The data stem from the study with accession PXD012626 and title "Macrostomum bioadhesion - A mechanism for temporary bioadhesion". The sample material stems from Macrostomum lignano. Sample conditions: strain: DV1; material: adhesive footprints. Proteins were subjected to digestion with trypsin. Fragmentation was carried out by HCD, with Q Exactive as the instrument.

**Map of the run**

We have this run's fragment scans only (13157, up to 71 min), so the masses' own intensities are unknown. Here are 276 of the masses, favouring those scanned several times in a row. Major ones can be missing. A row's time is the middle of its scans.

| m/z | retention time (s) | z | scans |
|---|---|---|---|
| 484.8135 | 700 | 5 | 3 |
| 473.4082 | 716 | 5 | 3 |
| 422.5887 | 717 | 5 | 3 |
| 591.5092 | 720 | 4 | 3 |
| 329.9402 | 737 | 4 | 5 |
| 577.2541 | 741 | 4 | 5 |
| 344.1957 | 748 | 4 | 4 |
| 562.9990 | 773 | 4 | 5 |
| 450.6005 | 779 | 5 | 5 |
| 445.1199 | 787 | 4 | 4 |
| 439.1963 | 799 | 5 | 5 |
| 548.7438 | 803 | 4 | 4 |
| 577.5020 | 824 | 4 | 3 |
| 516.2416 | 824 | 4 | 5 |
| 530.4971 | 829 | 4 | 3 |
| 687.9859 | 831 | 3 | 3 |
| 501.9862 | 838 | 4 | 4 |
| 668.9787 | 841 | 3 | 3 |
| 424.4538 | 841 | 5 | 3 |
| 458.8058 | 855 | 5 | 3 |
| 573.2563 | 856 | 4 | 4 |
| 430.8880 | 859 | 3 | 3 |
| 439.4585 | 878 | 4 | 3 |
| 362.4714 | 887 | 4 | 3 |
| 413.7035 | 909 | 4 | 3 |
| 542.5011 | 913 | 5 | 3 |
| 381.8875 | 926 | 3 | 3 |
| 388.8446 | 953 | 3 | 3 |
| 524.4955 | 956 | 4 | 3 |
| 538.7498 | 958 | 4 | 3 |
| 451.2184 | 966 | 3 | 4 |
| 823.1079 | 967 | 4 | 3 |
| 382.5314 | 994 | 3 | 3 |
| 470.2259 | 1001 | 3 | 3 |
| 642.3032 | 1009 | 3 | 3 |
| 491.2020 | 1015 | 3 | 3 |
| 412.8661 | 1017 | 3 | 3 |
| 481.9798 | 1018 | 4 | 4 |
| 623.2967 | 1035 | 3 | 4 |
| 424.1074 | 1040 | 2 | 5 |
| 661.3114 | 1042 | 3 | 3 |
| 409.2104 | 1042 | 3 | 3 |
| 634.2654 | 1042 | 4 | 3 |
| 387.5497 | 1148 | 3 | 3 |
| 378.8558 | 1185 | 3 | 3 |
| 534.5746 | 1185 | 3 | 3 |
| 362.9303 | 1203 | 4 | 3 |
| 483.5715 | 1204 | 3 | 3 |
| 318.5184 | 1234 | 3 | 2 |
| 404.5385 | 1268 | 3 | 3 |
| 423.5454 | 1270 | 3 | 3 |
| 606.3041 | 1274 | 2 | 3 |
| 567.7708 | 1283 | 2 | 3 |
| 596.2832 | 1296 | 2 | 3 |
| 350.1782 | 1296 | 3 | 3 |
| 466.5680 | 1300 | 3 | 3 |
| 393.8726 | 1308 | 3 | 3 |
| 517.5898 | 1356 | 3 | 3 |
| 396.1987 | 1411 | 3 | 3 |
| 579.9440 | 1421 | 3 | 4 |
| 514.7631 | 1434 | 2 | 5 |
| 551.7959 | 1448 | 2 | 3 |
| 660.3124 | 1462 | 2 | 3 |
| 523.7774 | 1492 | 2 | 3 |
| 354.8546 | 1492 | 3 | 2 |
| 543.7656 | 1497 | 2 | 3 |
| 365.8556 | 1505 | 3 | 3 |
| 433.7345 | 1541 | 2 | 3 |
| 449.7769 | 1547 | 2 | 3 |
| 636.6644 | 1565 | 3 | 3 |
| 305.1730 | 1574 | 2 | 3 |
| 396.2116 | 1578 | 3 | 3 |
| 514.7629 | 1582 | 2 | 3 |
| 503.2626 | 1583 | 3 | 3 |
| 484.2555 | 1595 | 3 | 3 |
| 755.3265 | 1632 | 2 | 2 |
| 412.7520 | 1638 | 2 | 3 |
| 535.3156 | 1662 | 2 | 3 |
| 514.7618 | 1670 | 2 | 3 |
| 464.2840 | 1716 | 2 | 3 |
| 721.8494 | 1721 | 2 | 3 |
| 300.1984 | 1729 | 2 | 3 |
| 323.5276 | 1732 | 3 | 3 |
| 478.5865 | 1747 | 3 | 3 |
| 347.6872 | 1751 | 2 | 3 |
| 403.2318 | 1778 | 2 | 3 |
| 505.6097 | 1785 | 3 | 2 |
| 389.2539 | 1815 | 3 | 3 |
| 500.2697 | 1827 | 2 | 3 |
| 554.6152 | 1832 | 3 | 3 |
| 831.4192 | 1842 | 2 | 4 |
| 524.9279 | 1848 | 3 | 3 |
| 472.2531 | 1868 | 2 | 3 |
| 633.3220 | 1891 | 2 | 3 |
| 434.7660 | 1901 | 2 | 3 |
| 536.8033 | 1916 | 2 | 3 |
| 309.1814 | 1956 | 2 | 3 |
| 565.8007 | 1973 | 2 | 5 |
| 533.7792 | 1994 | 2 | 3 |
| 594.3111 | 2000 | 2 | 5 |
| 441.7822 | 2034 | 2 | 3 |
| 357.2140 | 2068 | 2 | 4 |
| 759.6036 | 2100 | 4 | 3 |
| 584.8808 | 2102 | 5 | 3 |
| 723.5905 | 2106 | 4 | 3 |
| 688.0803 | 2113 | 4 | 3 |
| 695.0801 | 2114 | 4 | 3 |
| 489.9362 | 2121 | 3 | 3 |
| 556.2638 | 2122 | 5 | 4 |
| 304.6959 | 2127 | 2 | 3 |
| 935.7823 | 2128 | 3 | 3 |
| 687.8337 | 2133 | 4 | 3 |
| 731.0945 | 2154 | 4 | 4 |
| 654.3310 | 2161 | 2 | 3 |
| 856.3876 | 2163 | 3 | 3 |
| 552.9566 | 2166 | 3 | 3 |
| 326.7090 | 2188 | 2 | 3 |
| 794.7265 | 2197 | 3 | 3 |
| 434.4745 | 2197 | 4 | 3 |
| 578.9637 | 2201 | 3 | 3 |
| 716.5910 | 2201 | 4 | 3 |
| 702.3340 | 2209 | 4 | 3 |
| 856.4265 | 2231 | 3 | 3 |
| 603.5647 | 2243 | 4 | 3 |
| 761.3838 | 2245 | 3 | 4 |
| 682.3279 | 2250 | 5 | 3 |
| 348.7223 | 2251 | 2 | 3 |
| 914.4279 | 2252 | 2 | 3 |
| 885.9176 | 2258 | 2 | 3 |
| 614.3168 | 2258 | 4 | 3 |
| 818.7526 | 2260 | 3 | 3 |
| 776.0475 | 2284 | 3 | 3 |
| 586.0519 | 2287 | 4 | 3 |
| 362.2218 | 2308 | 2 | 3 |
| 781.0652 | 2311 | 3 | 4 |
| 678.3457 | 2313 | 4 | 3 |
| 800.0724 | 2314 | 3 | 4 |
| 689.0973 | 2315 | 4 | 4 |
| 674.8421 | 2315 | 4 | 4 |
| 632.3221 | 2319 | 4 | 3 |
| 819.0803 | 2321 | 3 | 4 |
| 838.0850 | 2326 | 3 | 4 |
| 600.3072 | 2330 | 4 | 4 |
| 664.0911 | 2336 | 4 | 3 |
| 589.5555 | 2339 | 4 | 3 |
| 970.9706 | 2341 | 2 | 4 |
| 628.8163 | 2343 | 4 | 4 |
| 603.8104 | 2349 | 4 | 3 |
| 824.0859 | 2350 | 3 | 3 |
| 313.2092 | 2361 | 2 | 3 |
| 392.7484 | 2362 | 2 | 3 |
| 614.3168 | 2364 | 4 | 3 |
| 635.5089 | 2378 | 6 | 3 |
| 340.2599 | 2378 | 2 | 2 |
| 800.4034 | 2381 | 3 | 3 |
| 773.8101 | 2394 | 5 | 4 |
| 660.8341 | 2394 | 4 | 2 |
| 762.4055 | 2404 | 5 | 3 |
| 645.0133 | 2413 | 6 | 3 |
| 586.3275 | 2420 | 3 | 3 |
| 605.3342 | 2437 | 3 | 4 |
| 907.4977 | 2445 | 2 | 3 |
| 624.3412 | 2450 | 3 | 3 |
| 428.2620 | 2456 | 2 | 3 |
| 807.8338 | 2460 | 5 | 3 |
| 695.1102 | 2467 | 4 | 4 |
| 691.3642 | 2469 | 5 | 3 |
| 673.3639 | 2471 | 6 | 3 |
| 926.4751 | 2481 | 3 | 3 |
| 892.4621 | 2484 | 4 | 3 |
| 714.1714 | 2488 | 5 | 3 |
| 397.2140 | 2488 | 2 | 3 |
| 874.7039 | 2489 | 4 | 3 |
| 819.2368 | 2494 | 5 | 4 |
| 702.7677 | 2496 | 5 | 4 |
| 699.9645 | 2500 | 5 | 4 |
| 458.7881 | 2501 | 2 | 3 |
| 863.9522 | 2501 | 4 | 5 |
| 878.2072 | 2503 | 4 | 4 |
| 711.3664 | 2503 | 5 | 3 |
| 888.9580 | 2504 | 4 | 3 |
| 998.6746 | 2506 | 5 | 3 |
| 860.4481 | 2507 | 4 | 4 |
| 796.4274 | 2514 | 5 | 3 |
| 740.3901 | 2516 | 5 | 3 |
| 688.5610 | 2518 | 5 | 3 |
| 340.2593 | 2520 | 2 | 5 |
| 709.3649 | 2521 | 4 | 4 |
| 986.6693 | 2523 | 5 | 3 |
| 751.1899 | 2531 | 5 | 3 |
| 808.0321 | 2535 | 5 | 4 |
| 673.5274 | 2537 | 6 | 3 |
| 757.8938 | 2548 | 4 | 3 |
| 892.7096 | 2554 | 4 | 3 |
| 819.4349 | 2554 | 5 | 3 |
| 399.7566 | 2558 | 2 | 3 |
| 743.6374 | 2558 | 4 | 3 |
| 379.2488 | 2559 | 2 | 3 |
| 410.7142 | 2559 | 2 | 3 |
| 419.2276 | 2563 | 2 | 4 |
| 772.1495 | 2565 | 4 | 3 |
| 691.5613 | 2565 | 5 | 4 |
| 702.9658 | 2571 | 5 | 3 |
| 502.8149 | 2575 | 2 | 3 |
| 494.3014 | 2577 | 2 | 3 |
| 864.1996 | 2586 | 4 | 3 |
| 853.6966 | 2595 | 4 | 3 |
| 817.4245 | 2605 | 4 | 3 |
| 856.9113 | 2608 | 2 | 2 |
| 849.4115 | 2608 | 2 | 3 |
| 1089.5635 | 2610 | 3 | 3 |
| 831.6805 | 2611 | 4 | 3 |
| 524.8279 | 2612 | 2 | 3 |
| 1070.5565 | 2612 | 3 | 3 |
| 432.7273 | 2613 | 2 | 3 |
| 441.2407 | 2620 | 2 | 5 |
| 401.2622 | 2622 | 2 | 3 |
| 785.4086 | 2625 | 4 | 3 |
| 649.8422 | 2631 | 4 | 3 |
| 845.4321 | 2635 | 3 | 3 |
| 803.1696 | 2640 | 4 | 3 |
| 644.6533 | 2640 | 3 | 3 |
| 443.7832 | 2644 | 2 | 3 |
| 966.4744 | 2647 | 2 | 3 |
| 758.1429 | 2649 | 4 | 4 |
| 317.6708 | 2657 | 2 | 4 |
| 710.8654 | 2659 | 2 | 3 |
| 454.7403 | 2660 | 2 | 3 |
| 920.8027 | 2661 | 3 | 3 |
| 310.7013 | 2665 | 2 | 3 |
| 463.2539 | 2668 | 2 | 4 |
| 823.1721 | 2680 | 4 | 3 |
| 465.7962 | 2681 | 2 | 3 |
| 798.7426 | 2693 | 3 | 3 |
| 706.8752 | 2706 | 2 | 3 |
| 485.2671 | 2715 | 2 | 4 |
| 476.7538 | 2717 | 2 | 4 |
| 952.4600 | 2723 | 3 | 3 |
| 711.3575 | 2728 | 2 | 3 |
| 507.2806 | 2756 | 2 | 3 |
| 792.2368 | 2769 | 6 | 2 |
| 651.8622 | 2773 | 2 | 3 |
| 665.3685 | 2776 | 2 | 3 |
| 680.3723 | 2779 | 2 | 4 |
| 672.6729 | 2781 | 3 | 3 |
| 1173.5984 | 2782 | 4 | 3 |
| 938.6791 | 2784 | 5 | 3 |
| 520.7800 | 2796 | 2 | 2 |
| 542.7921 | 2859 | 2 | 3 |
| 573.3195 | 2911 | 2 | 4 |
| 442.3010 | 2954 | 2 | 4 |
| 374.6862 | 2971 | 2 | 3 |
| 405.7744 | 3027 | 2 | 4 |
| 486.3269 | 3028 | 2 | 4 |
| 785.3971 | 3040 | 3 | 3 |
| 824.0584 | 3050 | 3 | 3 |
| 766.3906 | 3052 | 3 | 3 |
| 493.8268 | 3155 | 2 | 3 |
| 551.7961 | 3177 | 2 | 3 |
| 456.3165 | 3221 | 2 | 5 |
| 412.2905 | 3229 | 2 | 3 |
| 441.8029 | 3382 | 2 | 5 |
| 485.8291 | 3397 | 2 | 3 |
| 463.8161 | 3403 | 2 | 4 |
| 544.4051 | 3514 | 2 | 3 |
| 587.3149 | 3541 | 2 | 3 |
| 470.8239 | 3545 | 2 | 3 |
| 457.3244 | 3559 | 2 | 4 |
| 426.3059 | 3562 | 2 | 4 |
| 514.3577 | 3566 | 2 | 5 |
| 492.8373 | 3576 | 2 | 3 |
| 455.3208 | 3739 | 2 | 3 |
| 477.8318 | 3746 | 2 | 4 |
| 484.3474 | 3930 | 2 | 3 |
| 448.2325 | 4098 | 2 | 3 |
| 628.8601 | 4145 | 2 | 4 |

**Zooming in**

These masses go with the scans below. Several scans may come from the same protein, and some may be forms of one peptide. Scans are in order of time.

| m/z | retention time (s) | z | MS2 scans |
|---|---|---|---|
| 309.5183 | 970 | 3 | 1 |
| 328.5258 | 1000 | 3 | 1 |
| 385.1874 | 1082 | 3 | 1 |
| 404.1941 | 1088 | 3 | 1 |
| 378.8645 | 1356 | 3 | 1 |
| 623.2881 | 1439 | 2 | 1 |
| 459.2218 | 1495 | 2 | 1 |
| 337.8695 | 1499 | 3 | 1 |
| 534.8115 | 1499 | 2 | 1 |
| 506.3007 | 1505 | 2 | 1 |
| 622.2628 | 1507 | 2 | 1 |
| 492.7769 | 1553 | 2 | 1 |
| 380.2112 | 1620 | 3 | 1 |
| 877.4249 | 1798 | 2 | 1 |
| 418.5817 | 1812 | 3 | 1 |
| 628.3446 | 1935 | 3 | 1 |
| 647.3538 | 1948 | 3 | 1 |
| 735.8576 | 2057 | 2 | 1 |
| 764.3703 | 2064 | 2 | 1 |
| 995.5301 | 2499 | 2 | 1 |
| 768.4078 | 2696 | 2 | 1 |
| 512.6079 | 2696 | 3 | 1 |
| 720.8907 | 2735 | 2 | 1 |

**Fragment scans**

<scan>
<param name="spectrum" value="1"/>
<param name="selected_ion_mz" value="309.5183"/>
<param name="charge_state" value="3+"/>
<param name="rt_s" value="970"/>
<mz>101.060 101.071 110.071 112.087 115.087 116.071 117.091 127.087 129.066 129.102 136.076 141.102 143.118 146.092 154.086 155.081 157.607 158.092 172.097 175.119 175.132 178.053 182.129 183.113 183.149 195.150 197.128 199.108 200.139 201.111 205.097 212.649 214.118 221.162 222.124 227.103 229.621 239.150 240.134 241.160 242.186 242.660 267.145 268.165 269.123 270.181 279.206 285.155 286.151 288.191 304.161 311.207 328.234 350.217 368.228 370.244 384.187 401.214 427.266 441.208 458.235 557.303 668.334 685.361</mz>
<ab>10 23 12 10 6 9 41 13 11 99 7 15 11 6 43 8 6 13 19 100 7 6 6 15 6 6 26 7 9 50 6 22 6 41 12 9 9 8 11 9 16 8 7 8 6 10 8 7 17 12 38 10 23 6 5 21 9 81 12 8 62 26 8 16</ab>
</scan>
Ion assignments:
y1 175.12
y2 304.16
y3 401.21
y3(2+) 201.11
y4 458.24
y4(2+) 229.62
y5 557.30
y6 685.36
b2 242.19
b3 370.24
y1-17 158.09
y2-18 286.15
y3-17 384.19
y4-17 441.21
y6-17 668.33
GP-28 internal 127.09
GP internal 155.08
PE-28 internal 199.11
PE internal 227.10
QVG internal 285.16
immonium Q 101.07
immonium R-17 112.09
Top candidate: LKQVGPER
P(correct): 99%

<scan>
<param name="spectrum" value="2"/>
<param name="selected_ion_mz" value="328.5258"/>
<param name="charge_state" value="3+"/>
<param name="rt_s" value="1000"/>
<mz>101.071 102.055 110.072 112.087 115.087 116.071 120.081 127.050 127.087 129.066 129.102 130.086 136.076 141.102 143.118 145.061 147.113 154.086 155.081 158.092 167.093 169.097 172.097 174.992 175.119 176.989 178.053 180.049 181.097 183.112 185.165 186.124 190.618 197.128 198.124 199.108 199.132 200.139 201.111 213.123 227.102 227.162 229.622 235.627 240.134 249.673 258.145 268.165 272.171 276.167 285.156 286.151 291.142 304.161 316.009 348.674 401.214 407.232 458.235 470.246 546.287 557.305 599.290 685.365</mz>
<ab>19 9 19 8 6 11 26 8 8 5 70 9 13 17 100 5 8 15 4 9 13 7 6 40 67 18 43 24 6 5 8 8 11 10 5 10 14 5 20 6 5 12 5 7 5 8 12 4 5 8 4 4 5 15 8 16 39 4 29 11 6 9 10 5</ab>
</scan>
Relative to scan 1, the neutral mass is about 57.02 Da heavier. Shared peaks include scan 1's y1, y2, y3, y3(2+), y4, y4(2+), y5 and y6.
Ion assignments:
y1 175.12
y2 304.16
y3 401.21
y3(2+) 201.11
y4 458.24
y4(2+) 229.62
y5 557.31
y6 685.37
y7(2+) 407.23
y1-17 158.09
y2-18 286.15
b2-18(2+) 141.10
a1 143.12
QVG internal 285.16
immonium Q 101.07
immonium E 102.06
immonium R-17 112.09
Top candidate: (+57.02)-LKQVGPER
P(correct): 90%

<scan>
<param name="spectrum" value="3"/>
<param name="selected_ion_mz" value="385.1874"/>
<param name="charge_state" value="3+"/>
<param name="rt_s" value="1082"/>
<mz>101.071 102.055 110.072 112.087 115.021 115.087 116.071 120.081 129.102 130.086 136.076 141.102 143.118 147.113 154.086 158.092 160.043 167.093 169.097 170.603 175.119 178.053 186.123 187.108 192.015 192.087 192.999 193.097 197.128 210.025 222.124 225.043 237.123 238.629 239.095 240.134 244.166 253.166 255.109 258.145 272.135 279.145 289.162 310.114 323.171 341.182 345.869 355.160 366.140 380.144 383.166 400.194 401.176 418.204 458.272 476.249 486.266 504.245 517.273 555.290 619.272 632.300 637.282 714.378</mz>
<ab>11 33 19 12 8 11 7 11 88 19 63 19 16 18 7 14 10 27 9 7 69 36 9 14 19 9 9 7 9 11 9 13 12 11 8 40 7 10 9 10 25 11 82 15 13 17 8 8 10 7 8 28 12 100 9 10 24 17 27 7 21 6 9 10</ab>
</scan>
Ion assignments:
y1 175.12
y2 289.16
y3 418.20
y4 517.27
y5 632.30
b2 258.15
b5 637.28
y1-17 158.09
y2-17 272.14
y3-18 400.19
y3-17 401.18
b2-18 240.13
b3-18 341.18
b4-18 504.25
b5-18 619.27
a1 102.06
TYD internal 380.14
immonium R-17 112.09
immonium Y 136.08
Top candidate: EKTYDVENR
P(correct): 99%

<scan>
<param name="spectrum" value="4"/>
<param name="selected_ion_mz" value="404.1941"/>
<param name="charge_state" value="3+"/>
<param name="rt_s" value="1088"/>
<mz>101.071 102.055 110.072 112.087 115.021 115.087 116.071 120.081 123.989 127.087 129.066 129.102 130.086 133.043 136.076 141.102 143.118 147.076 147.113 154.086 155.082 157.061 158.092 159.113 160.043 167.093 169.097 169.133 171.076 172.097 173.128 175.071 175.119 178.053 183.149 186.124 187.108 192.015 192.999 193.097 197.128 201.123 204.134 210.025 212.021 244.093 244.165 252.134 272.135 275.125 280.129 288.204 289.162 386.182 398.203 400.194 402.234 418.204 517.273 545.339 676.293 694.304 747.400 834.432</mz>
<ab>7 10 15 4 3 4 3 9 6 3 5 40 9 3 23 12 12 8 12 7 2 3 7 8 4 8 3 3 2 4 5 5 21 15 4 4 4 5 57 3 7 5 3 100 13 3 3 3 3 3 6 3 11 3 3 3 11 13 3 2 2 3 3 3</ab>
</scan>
Ion assignments:
y1 175.12
y2 289.16
y3 418.20
y4 517.27
b5 694.30
y1-17 158.09
y2-17 272.14
y3-18 400.19
b3-18 398.20
b5-18 676.29
immonium E 102.06
immonium R-17 112.09
immonium Y 136.08
Top candidate: (+57.02)-EKTYDVENR
P(correct): 30%
Could also be: EK(+57.02)TYDVENR 25%; E(+57.02)KTYDVENR 15%
Same sequence; the site is what is uncertain.

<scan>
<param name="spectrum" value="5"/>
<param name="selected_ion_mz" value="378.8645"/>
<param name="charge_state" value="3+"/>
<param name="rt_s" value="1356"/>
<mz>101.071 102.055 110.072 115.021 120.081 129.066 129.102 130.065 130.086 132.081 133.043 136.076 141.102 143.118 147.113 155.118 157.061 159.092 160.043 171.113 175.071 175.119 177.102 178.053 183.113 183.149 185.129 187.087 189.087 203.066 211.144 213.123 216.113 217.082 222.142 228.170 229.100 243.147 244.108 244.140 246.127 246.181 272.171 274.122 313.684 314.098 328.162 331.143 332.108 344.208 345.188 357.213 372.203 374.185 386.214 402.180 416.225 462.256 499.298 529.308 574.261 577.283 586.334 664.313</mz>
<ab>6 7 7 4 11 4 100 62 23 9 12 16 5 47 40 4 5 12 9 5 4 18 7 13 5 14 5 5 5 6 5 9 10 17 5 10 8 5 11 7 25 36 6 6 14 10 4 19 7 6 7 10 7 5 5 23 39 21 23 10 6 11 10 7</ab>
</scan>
Ion assignments:
y1 147.11
y2 246.18
y4 462.26
y5 577.28
y6 664.31
b2 228.17
y1-18 129.10
y1-17 130.09
y3-18 357.21
b2-17 211.14
b6-18(2+) 328.16
DSE-18 internal 314.10
GWS internal 331.14
DSE internal 332.11
KGW internal 372.20
immonium E 102.06
immonium W 159.09
Top candidate: VKGWSDSEVK
P(correct): 95%

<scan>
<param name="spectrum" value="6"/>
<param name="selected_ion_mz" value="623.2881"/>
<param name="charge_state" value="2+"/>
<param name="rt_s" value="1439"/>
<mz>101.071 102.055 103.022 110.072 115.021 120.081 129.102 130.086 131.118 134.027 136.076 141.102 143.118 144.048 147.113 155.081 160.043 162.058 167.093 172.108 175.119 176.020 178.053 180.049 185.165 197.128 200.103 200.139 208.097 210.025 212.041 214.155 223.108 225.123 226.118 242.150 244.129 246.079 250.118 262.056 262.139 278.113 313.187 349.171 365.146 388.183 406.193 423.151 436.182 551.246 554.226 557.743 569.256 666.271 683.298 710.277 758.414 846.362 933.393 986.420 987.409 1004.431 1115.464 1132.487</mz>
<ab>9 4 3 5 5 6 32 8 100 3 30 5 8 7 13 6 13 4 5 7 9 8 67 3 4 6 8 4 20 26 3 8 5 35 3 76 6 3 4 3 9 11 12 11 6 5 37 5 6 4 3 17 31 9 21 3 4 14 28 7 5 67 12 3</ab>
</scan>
Ion assignments:
y1 147.11
y2 262.14
y3 349.17
y4 406.19
y5 569.26
y6 683.30
y7 846.36
y8 933.39
y9 1004.43
y10 1132.49
b2 242.15
b3 313.19
y1-18 129.10
y1-17 130.09
y2-18 244.13
y4-18 388.18
y5-18 551.25
y6-17 666.27
y9-18 986.42
y9-17 987.41
y10-17 1115.46
y10-18(2+) 557.74
b2-17 225.12
a2 214.16
QA-28 internal 172.11
QA internal 200.10
YN-28 internal 250.12
YN internal 278.11
SYN internal 365.15
YGSD internal 423.15
ASYN internal 436.18
immonium Q 101.07
immonium Y 136.08
Top candidate: LQASYNYGSDK
P(correct): 99%

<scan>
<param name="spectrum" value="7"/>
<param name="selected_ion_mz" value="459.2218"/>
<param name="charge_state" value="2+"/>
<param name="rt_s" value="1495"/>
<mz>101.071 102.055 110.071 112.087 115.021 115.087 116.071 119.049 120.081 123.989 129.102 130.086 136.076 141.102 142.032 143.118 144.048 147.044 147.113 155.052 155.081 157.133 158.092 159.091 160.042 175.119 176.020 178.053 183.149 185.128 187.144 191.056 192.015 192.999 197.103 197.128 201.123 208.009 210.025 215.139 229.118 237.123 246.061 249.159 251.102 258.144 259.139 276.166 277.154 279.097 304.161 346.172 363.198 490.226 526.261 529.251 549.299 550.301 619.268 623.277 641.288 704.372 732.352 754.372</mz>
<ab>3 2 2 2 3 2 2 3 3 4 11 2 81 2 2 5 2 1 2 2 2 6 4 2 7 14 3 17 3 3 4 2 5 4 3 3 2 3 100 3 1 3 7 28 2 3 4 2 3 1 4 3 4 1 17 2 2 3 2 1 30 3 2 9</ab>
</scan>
Ion assignments:
y1 175.12
y2 276.17
y3 363.20
y4 526.26
y5 641.29
y6 754.37
b2 277.15
y1-17 158.09
y3-17 346.17
y5-18 623.28
a2 249.16
LD-28 internal 201.12
LD internal 229.12
YS internal 251.10
DY internal 279.10
immonium R-17 112.09
immonium Y 136.08
Top candidate: YLDYSTR
P(correct): 99%

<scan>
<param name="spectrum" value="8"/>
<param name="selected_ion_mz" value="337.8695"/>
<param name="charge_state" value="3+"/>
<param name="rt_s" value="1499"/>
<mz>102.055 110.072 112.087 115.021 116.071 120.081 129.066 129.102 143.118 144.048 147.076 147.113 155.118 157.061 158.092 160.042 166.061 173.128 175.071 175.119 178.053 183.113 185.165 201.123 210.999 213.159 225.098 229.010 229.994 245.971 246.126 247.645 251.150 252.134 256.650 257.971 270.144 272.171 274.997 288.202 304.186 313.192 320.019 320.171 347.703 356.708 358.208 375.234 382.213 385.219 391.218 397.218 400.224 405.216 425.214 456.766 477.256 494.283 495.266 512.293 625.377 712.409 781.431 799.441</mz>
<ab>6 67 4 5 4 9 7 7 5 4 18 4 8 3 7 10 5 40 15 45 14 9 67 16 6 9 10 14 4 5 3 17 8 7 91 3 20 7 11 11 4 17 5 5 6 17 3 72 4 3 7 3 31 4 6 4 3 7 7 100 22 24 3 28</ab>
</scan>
Ion assignments:
y1 175.12
y2 288.20
y3 375.23
y4 512.29
y4(2+) 256.65
y5 625.38
y5(2+) 313.19
y6 712.41
y6(2+) 356.71
y7 799.44
y7(2+) 400.22
y8(2+) 456.77
b2 213.16
y1-17 158.09
y3-17 358.21
y4-18 494.28
y4-17 495.27
y4-18(2+) 247.65
y5-18(2+) 304.19
y6-18(2+) 347.70
y7-18 781.43
y7-18(2+) 391.22
a2 185.17
SS-28 internal 147.08
SS-18 internal 157.06
LS-28 internal 173.13
SS internal 175.07
LS-18 internal 183.11
LS internal 201.12
HS internal 225.10
IH internal 251.15
SSIH internal 425.21
immonium H 110.07
immonium R-17 112.09
Top candidate: VLSSIHSLR
P(correct): 99%

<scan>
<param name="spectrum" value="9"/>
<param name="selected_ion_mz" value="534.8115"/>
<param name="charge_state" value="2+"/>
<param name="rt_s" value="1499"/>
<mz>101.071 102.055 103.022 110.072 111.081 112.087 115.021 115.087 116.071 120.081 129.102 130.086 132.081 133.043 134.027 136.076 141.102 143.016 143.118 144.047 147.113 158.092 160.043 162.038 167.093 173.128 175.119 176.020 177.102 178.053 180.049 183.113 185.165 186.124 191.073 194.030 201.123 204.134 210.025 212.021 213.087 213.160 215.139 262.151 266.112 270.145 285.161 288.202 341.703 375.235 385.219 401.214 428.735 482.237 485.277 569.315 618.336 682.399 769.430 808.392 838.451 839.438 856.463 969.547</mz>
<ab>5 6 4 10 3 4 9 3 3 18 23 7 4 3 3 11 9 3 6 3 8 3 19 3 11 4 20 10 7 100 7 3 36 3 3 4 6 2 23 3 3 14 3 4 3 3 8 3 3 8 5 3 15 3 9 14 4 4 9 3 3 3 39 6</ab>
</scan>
Against scan 8, this peptide measures about 57.02 Da heavier. Recurring here: that scan's b2, y1, y2 and y3. Moved by the same mass, divided by the ion's charge: that scan's y4 to 569.32, y4(2+) to 285.16, y5 to 682.40, y5(2+) to 341.70, y6 to 769.43.
Ion assignments:
y1 175.12
y2 288.20
y3 375.24
y4 569.32
y4(2+) 285.16
y5 682.40
y5(2+) 341.70
y6 769.43
y6(2+) 385.22
y7 856.46
y7(2+) 428.74
y8 969.55
y8(2+) 485.28
b2 213.16
y1-17 158.09
y7-18 838.45
y7-17 839.44
a2 185.17
SSIH(+57.02) internal 482.24
immonium H 110.07
immonium R-17 112.09
Top candidate: VLSSIH(+57.02)SLR
P(correct): 90%

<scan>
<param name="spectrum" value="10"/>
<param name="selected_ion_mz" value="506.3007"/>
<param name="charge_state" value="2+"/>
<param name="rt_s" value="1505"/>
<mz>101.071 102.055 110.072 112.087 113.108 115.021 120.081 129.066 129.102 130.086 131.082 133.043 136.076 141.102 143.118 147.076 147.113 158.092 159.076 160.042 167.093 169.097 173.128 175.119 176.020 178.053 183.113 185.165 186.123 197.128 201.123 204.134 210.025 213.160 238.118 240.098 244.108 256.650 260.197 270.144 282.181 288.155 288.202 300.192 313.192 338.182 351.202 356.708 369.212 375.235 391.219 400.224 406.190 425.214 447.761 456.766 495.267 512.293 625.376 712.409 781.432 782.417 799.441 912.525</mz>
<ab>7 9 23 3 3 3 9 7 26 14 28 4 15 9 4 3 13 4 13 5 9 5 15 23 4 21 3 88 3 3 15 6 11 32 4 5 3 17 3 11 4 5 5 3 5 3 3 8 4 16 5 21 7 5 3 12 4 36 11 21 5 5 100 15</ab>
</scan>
The same neutral mass as scan 8, in a different charge state and at about the same time. Shared peaks include that scan's y4(2+), y5, y5(2+), y6, y6(2+), y7, y7(2+) and y8(2+).
Ion assignments:
y1 175.12
y2 288.20
y3 375.24
y4 512.29
y4(2+) 256.65
y5 625.38
y5(2+) 313.19
y6 712.41
y6(2+) 356.71
y7 799.44
y7(2+) 400.22
y8 912.53
y8(2+) 456.77
b2 213.16
b3 300.19
y1-17 158.09
y4-17 495.27
y7-18 781.43
y7-17 782.42
y7-18(2+) 391.22
y8-18(2+) 447.76
b3-18 282.18
b4-18 369.21
a2 185.17
LS-28 internal 173.13
LS-18 internal 183.11
LS internal 201.12
LSS-18 internal 270.14
LSS internal 288.16
SIH internal 338.18
SSIH internal 425.21
immonium H 110.07
immonium R-17 112.09
Top candidate: VLSSIHSLR
P(correct): 99%

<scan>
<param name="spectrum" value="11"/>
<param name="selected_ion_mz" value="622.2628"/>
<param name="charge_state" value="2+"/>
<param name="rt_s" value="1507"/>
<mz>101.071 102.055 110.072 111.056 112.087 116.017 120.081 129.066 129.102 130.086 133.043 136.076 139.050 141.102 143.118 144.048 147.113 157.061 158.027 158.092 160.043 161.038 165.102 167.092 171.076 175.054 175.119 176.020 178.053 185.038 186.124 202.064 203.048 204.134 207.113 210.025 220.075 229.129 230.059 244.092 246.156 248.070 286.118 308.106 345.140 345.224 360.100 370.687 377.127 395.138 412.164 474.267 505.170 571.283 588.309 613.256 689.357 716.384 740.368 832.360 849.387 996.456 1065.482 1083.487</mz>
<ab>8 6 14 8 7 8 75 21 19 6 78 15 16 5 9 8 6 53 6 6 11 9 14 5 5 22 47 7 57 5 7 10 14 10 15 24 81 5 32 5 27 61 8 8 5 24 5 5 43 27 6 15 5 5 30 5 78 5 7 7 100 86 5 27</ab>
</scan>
Ion assignments:
y1 175.12
y2 246.16
y3 345.22
y4 474.27
y5 588.31
y6 689.36
y7 849.39
y8 996.46
y9 1083.49
b2 248.07
b3 395.14
y1-17 158.09
y2-17 229.13
y5-17 571.28
y7-17 832.36
y9-18 1065.48
b2-18 230.06
b3-18 377.13
a1 133.04
a2 220.08
parent-18(2+) 613.26
NE internal 244.09
FC(+57.02) internal 308.11
TNE internal 345.14
C(+57.02)TNE internal 505.17
immonium E 102.06
immonium R-17 112.09
immonium F 120.08
Top candidate: C(+57.02)SFC(+57.02)TNEVAR
P(correct): 99%

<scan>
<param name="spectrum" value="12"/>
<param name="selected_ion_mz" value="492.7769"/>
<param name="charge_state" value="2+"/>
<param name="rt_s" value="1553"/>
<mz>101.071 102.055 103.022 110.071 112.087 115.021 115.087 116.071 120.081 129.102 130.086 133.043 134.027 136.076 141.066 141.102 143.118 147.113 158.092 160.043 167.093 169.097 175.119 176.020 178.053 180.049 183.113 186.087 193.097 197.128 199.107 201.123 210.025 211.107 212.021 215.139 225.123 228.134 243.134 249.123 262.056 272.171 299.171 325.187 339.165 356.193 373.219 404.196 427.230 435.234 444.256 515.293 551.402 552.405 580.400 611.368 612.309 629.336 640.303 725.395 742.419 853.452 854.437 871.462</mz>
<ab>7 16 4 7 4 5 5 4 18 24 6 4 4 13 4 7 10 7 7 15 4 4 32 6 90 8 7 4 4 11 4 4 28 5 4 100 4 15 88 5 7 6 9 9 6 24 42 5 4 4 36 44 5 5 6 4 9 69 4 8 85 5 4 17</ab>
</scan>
Ion assignments:
y1 175.12
y3 373.22
y4 444.26
y5 515.29
y6 629.34
y7 742.42
y8 871.46
b2 243.13
y1-17 158.09
y3-17 356.19
y4-17 427.23
y6-17 612.31
y7-17 725.40
y8-18 853.45
y8-17 854.44
b2-18 225.12
a2 215.14
AP-28 internal 141.10
AP internal 169.10
NA internal 186.09
PT internal 199.11
LN internal 228.13
LNA internal 299.17
immonium E 102.06
immonium R-17 112.09
Top candidate: LELNAAPTR
P(correct): 99%

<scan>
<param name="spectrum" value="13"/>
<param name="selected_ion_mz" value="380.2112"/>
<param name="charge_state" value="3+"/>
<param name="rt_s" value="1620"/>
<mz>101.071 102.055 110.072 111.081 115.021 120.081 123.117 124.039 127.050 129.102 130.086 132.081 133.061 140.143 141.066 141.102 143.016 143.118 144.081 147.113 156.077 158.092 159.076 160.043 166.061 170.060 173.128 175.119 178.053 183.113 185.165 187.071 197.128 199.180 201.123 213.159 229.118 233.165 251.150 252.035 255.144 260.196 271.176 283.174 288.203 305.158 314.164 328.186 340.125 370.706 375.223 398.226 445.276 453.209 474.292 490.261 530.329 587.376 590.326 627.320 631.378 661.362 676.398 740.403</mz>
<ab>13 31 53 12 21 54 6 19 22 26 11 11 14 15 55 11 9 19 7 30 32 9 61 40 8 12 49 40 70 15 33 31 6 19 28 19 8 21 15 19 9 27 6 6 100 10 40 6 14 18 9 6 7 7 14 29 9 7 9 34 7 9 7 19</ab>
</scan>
Ion assignments:
y1 175.12
y2 288.20
y4 490.26
y5 627.32
y5(2+) 314.16
y6 740.40
y6(2+) 370.71
b2 187.07
y1-17 158.09
y2-17 271.18
y5-18(2+) 305.16
a2 159.08
HSD internal 340.13
LHSD internal 453.21
immonium E 102.06
immonium H 110.07
Top candidate: GEVLLHSDLR
P(correct): 99%

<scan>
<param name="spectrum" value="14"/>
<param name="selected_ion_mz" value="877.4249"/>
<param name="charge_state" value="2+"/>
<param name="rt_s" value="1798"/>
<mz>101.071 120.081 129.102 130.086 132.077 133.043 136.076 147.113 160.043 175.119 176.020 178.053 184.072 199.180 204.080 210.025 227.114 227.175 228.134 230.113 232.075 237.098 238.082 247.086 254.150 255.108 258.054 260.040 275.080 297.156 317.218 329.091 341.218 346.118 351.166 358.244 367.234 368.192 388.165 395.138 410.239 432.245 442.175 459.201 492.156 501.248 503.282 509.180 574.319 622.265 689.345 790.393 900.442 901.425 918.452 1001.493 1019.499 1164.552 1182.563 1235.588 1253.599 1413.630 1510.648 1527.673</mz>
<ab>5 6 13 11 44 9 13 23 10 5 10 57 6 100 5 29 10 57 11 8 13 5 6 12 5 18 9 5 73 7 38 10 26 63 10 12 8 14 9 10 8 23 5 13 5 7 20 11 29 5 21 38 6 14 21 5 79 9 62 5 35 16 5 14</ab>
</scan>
Ion assignments:
y1 147.11
y3 317.22
y4 432.25
y5 503.28
y6 574.32
y7 689.35
y8 790.39
y9 918.45
y10 1019.50
y11 1182.56
y12 1253.60
y13 1413.63
y14 1527.67
b2 227.18
b3 341.22
b4 501.25
y1-18 129.10
y1-17 130.09
y9-18 900.44
y9-17 901.43
y10-18 1001.49
y11-18 1164.55
y12-18 1235.59
y14-17 1510.65
a2 199.18
C(+57.02)A-28 internal 204.08
IN internal 228.13
TQ internal 230.11
C(+57.02)A internal 232.08
NC(+57.02)-28 internal 247.09
NC(+57.02) internal 275.08
NC(+57.02)A internal 346.12
INC(+57.02) internal 388.17
C(+57.02)AY internal 395.14
INC(+57.02)A internal 459.20
NC(+57.02)AY internal 509.18
immonium Q 101.07
immonium C(cam) 133.04
immonium Y 136.08
Top candidate: LINC(+57.02)AYTQTDAADGIK
P(correct): 99%

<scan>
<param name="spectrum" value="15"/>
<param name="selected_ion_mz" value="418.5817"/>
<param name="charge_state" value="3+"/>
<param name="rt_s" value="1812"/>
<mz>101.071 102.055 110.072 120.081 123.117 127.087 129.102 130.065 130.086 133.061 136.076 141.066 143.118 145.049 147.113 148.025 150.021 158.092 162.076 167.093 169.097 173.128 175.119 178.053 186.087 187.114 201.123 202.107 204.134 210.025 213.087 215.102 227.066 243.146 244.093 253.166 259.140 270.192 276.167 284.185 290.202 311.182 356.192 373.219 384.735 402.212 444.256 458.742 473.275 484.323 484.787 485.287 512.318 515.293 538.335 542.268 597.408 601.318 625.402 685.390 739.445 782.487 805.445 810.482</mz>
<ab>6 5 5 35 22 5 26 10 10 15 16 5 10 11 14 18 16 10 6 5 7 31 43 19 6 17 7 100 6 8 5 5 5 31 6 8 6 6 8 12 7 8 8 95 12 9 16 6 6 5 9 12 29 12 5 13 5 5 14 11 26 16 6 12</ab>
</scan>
Compared with scan 12, the neutral mass is about 269.18 Da heavier. Recurring here: scan 12's y1, y3, y4 and y5. Moved by the same mass: that scan's b2 to 512.32 (b4 here).
Ion assignments:
y1 175.12
y2 276.17
y3 373.22
y3(2+) 187.11
y4 444.26
y5 515.29
b2 270.19
b4 512.32
b5 625.40
b6 739.45
b7 810.48
y1-17 158.09
y2-17 259.14
y3-17 356.19
b2-17 253.17
b2-17(2+) 127.09
a4 484.32
a5 597.41
a7 782.49
immonium E 102.06
Top candidate: LRLELNAAPTR
P(correct): 99%

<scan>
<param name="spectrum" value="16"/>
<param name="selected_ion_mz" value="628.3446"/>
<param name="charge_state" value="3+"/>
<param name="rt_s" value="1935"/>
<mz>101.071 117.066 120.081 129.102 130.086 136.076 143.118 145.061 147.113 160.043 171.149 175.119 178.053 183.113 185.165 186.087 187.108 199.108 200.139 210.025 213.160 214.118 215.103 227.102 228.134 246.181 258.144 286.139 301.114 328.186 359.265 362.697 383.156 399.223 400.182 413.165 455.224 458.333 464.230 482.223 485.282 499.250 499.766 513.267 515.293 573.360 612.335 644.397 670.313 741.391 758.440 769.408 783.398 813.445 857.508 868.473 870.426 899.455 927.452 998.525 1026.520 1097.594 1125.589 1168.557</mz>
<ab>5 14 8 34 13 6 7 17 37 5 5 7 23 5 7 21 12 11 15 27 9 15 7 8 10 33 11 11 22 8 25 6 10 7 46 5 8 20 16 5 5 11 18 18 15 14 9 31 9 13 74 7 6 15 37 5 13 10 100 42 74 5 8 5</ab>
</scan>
Ion assignments:
y1 147.11
y2 246.18
y3 359.27
y4 458.33
y5 573.36
y6 644.40
y7 758.44
y8 857.51
y15(2+) 813.45
b2 145.06
b3 258.14
b5 515.29
b7 741.39
b8 870.43
b9 927.45
b9(2+) 464.23
b10 1026.52
b11 1125.59
y1-18 129.10
y1-17 130.09
b9-18(2+) 455.22
a2 117.07
a9 899.46
a10 998.53
a11 1097.59
VI-28 internal 185.17
NA internal 186.09
DV-28 internal 187.11
PE-28 internal 199.11
VI internal 213.16
VN internal 214.12
DV internal 215.10
PE internal 227.10
EGV internal 286.14
NAD internal 301.11
DVI internal 328.19
ADVI internal 399.22
VNAD internal 400.18
PEEG internal 413.17
Top candidate: SGLTRPEEGVVNADVIVK
P(correct): 99%

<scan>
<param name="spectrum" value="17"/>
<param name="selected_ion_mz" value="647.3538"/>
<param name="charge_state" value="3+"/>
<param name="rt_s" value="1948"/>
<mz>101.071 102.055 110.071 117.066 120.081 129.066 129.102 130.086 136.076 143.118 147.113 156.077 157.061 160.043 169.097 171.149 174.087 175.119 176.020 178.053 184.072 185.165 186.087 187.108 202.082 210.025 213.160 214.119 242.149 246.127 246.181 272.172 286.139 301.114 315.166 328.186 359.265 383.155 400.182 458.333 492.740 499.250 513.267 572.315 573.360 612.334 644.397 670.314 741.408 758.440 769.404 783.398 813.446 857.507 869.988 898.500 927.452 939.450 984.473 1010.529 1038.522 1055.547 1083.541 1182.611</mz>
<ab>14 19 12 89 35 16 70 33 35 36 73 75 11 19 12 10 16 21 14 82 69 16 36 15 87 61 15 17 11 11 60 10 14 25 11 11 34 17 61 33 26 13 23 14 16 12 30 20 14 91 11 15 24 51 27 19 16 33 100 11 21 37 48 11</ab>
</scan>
Compared with scan 16, this peptide measures about 57.03 Da heavier. The peaks in common include that scan's y2, y3, y4, y5, y6, y7, y8 and y15(2+). Moved by the same mass: scan 16's b2 to 202.08, b3 to 315.17, b5 to 572.32, b8 to 927.45, b9 to 984.47.
Ion assignments:
y1 147.11
y2 246.18
y3 359.27
y4 458.33
y5 573.36
y6 644.40
y7 758.44
y8 857.51
y15(2+) 813.45
y16(2+) 869.99
y17(2+) 898.50
b2 202.08
b3 315.17
b5 572.32
b8 927.45
b9 984.47
b9(2+) 492.74
b10 1083.54
b11 1182.61
y1-18 129.10
y1-17 130.09
y7-17 741.41
b2-18 184.07
a1 117.07
a2 174.09
a10 1055.55
VI-28 internal 185.17
NA internal 186.09
VI internal 213.16
VN internal 214.12
EGV internal 286.14
NAD internal 301.11
DVI internal 328.19
VNAD internal 400.18
immonium E 102.06
Top candidate: (+57.02)-SGLTRPEEGVVNADVIVK
P(correct): 90%

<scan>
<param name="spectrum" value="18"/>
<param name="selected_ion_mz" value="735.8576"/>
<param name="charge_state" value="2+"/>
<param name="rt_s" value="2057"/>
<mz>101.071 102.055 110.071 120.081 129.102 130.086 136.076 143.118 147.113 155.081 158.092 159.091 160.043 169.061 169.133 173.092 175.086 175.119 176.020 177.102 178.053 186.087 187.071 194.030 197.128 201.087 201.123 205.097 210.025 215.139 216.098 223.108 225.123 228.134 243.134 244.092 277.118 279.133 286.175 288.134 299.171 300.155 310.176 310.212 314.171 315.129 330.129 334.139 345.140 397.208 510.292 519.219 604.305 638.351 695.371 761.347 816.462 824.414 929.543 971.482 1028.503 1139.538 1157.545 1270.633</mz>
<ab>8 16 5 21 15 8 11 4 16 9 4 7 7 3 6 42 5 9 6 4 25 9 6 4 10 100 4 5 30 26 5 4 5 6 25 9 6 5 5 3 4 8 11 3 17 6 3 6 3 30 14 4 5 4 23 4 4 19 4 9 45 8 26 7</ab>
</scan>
Ion assignments:
y1 147.11
y2 310.18
y3 397.21
y4 510.29
y5 638.35
y6 695.37
y7 824.41
y8 971.48
y9 1028.50
y10 1157.55
y11 1270.63
b2 201.09
b3 314.17
y1-18 129.10
y1-17 130.09
y10-18 1139.54
a2 173.09
a3 286.18
GQ-28 internal 158.09
EG-18 internal 169.06
GF-28 internal 177.10
GQ internal 186.09
EG internal 187.07
IS internal 201.12
GF internal 205.10
EI-28 internal 215.14
EI-18 internal 225.12
EI internal 243.13
FE internal 277.12
GQI internal 299.17
IEG internal 300.16
EGQ internal 315.13
EGF internal 334.14
immonium Q 101.07
immonium E 102.06
immonium F 120.08
immonium Y 136.08
Top candidate: AEIEGFEGQISYK
P(correct): 99%

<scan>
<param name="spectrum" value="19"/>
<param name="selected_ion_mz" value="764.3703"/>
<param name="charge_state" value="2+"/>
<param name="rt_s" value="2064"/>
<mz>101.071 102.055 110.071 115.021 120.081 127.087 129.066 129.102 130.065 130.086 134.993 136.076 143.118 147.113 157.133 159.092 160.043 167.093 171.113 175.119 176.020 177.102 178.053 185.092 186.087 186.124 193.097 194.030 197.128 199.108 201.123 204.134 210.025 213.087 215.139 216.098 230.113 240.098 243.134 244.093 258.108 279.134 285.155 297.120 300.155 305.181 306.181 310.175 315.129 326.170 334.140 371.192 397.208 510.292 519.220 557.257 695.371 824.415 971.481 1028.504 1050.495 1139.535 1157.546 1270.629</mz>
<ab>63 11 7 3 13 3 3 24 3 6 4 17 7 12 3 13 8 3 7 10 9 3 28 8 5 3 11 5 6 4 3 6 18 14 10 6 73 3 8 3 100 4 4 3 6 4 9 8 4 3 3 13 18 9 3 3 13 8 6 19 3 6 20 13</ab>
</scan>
Against scan 18, the neutral mass is about 57.03 Da heavier. Recurring here: that scan's y3, y4, y6, y7, y8, y9, y10 and y11. Shifted by that mass: scan 18's b2 to 258.11, b3 to 371.19.
Ion assignments:
y1 147.11
y2 310.18
y3 397.21
y4 510.29
y6 695.37
y7 824.42
y8 971.48
y9 1028.50
y10 1157.55
y11 1270.63
b1 129.07
b2 258.11
b3 371.19
b5 557.26
y1-18 129.10
y1-17 130.09
y10-18 1139.54
b2-18 240.10
a1 101.07
a2 230.11
GQ internal 186.09
IS internal 201.12
EI-28 internal 215.14
EI internal 243.13
EGQ-18 internal 297.12
IEG internal 300.16
EGQ internal 315.13
EGF internal 334.14
immonium E 102.06
immonium F 120.08
immonium Y 136.08
Top candidate: (+57.02)-AEIEGFEGQISYK
P(correct): 75%
Could also be: AE(+57.02)IEGFEGQISYK 10%
Same sequence; the site is what is uncertain.

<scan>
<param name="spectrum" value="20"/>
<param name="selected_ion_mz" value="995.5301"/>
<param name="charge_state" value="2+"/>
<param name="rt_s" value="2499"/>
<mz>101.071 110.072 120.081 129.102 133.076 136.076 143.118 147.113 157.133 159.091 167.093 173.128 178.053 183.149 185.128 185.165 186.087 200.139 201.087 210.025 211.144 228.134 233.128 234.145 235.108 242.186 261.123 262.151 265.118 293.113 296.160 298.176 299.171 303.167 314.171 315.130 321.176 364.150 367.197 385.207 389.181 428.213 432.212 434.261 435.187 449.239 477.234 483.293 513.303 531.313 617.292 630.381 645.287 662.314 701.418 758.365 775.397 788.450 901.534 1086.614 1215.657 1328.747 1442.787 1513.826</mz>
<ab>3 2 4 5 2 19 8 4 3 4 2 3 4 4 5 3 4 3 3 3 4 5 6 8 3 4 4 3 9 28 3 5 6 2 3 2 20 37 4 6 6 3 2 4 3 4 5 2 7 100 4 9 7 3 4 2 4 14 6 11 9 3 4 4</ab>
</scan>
Ion assignments:
y1 147.11
y2 234.15
y3 321.18
y4 434.26
y5 531.31
y6 630.38
y7 701.42
y8 788.45
y9 901.53
y11 1086.61
y12 1215.66
y13 1328.75
y14 1442.79
y15 1513.83
b2 293.11
b3 364.15
b4 477.23
b6 662.31
b7 775.40
y1-18 129.10
y3-18 303.17
y5-18 513.30
b6-17 645.29
b7-17 758.37
a2 265.12
a4 449.24
AL-28 internal 157.13
PL-28 internal 183.15
AL internal 185.13
AN internal 186.09
NL-28 internal 200.14
EA internal 201.09
PL internal 211.14
NL internal 228.13
EAL-18 internal 296.16
PLS internal 298.18
LAN internal 299.17
EAL internal 314.17
EGQ internal 315.13
EALA internal 385.21
ANLE internal 428.21
immonium Q 101.07
immonium Y 136.08
Top candidate: YEALANLEGQISAVPLSSK
P(correct): 99%

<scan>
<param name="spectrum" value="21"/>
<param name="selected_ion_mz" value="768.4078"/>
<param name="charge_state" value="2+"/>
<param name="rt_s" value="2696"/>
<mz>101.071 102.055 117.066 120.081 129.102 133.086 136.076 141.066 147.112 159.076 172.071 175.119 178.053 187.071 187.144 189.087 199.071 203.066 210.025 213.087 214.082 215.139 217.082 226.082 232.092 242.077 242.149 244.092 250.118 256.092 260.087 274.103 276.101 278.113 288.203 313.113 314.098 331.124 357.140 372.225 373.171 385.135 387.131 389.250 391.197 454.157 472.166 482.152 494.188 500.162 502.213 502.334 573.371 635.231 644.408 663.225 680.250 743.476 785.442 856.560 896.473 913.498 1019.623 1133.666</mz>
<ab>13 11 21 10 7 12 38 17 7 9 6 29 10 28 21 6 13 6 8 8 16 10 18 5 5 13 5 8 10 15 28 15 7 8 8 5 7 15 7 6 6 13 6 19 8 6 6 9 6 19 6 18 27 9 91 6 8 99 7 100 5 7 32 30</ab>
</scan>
Ion assignments:
y1 175.12
y2 288.20
y3 389.25
y4 502.33
y5 573.37
y6 644.41
y7 743.48
y8 856.56
y9 1019.62
y10 1133.67
b2 187.07
b3 274.10
b6 680.25
y3-17 372.23
b3-18 256.09
b4-18 385.14
b5-17 500.16
b6-17 663.23
a2 159.08
LT-28 internal 187.14
SE-28 internal 189.09
SE-18 internal 199.07
DS internal 203.07
LT internal 215.14
SE internal 217.08
EN-18 internal 226.08
VAA internal 242.15
EN internal 244.09
NY-28 internal 250.12
NY internal 278.11
SEN-18 internal 313.11
SEN internal 331.12
NYL internal 391.20
SENY internal 494.19
immonium E 102.06
immonium Y 136.08
Top candidate: ADSENYLVAALTIR
P(correct): 99%

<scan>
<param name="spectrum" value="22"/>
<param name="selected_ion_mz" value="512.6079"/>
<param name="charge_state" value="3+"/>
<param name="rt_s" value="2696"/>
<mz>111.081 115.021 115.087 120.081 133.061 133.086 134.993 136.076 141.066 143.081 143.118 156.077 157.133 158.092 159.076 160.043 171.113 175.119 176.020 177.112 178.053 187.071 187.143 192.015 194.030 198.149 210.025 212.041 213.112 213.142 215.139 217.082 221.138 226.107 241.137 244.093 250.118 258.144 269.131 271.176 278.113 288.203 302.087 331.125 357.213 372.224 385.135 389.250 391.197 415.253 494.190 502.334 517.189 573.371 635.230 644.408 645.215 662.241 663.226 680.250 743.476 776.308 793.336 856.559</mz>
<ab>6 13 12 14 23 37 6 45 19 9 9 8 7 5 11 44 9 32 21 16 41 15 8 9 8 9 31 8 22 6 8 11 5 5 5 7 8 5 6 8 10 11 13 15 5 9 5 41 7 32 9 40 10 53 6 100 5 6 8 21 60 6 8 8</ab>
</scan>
Same neutral mass as scan 21, at another charge and at about the same time. Recurring here: scan 21's y1, y2, y3, y4, y5, y6, y7 and y8.
Ion assignments:
y1 175.12
y2 288.20
y3 389.25
y4 502.33
y5 573.37
y6 644.41
y7 743.48
y8 856.56
b2 187.07
b5 517.19
b6 680.25
b7 793.34
y1-17 158.09
y2-17 271.18
y3-17 372.22
b4-18 385.14
b6-18 662.24
b6-17 663.23
b7-17 776.31
a2 159.08
AA-28 internal 115.09
AA internal 143.08
VA-28 internal 143.12
VA internal 171.11
LT-28 internal 187.14
LT internal 215.14
SE internal 217.08
EN internal 244.09
NY-28 internal 250.12
NY internal 278.11
SEN internal 331.13
AALT internal 357.21
NYL internal 391.20
SENY internal 494.19
immonium Y 136.08
Top candidate: ADSENYLVAALTIR
P(correct): 99%

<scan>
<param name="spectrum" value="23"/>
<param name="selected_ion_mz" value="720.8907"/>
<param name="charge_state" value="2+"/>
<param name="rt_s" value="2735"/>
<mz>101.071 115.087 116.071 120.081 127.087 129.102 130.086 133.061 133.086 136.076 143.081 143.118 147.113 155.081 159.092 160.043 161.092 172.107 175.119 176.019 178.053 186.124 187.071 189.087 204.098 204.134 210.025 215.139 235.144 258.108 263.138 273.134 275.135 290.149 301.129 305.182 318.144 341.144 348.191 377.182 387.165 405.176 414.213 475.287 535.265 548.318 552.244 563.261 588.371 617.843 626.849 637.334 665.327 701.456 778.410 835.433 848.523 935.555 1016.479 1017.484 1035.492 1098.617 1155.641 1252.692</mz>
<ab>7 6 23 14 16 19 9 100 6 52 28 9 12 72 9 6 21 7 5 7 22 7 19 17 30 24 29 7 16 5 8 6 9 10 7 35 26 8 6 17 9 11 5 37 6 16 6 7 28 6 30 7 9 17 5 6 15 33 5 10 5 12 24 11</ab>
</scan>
Ion assignments:
y1 147.11
y2 204.13
y3 305.18
y5 475.29
y6 588.37
y7 701.46
y8 848.52
y9 935.56
y10 1098.62
y11 1155.64
y12 1252.69
y12(2+) 626.85
b2 189.09
y1-18 129.10
y1-17 130.09
y2-18 186.12
y12-18(2+) 617.84
a2 161.09
PGY internal 318.14
SFL internal 348.19
PGYS internal 405.18
PGYSF internal 552.24
PGYSFL internal 665.33
immonium F 120.08
immonium Y 136.08
Top candidate: STPGYSFLLGLTGK
P(correct): 99%

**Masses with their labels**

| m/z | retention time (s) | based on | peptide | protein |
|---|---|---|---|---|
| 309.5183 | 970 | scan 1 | LKQVGPER | VWFD domain-containing protein (A0A1I8GGF5) |
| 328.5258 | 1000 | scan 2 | (+57.02)-LKQVGPER | VWFD domain-containing protein (A0A1I8GGF5) |
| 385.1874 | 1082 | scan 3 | EKTYDVENR | VWFD domain-containing protein (A0A1I8GGF5) |
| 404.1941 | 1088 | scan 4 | (+57.02)-EKTYDVENR (only a guess) | VWFD domain-containing protein (A0A1I8GGF5), if the peptide is right |
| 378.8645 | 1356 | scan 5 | VKGWSDSEVK | VWFD domain-containing protein (A0A1I8GGF5) |
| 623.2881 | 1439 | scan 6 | LQASYNYGSDK | VWFD domain-containing protein (A0A1I8GGF5) |
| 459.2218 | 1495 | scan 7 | YLDYSTR | VWFD domain-containing protein (A0A1I8GGF5) |
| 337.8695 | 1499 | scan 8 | VLSSIHSLR | VWFD domain-containing protein (A0A1I8GGF5) |
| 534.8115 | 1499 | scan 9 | VLSSIH(+57.02)SLR | VWFD domain-containing protein (A0A1I8GGF5) |
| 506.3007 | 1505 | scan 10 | VLSSIHSLR | VWFD domain-containing protein (A0A1I8GGF5) |
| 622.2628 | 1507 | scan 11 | C(+57.02)SFC(+57.02)TNEVAR | VWFD domain-containing protein (A0A1I8GGF5) |
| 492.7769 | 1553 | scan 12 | LELNAAPTR | VWFD domain-containing protein (A0A1I8GGF5) |
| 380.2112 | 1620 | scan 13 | GEVLLHSDLR | VWFD domain-containing protein (A0A1I8GGF5) |
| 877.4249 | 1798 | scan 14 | LINC(+57.02)AYTQTDAADGIK | VWFD domain-containing protein (A0A1I8GGF5) |
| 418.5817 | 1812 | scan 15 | LRLELNAAPTR | VWFD domain-containing protein (A0A1I8GGF5) |
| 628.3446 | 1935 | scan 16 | SGLTRPEEGVVNADVIVK | VWFD domain-containing protein (A0A1I8GGF5) |
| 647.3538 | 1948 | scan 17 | (+57.02)-SGLTRPEEGVVNADVIVK | VWFD domain-containing protein (A0A1I8GGF5) |
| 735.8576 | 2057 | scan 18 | AEIEGFEGQISYK | VWFD domain-containing protein (A0A1I8GGF5) |
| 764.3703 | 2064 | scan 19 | (+57.02)-AEIEGFEGQISYK (site uncertain) | VWFD domain-containing protein (A0A1I8GGF5) |
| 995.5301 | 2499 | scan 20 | YEALANLEGQISAVPLSSK | VWFD domain-containing protein (A0A1I8GGF5) |
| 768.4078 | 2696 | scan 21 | ADSENYLVAALTIR | VWFD domain-containing protein (A0A1I8GGF5) |
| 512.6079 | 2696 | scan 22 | ADSENYLVAALTIR | VWFD domain-containing protein (A0A1I8GGF5) |
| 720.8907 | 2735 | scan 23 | STPGYSFLLGLTGK | VWFD domain-containing protein (A0A1I8GGF5) |

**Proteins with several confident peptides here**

- Scans 1, 2, 3, 5, 6, 7, 8, 9, 10, 11, 12, 13, 14, 15, 16, 17, 18, 19, 20, 21, 22 and 23: 16 peptides of VWFD domain-containing protein (A0A1I8GGF5). These scans cover residues 1448-1465, 1471-1487, 1501-1509, 1590-1599, 1661-1667, 1671-1689, 1697-1710, 1714-1724, 1836-1862, 1970-1979, 2039-2064 and 2075-2085 of its 3924 residues. Scan 4 may belong here too.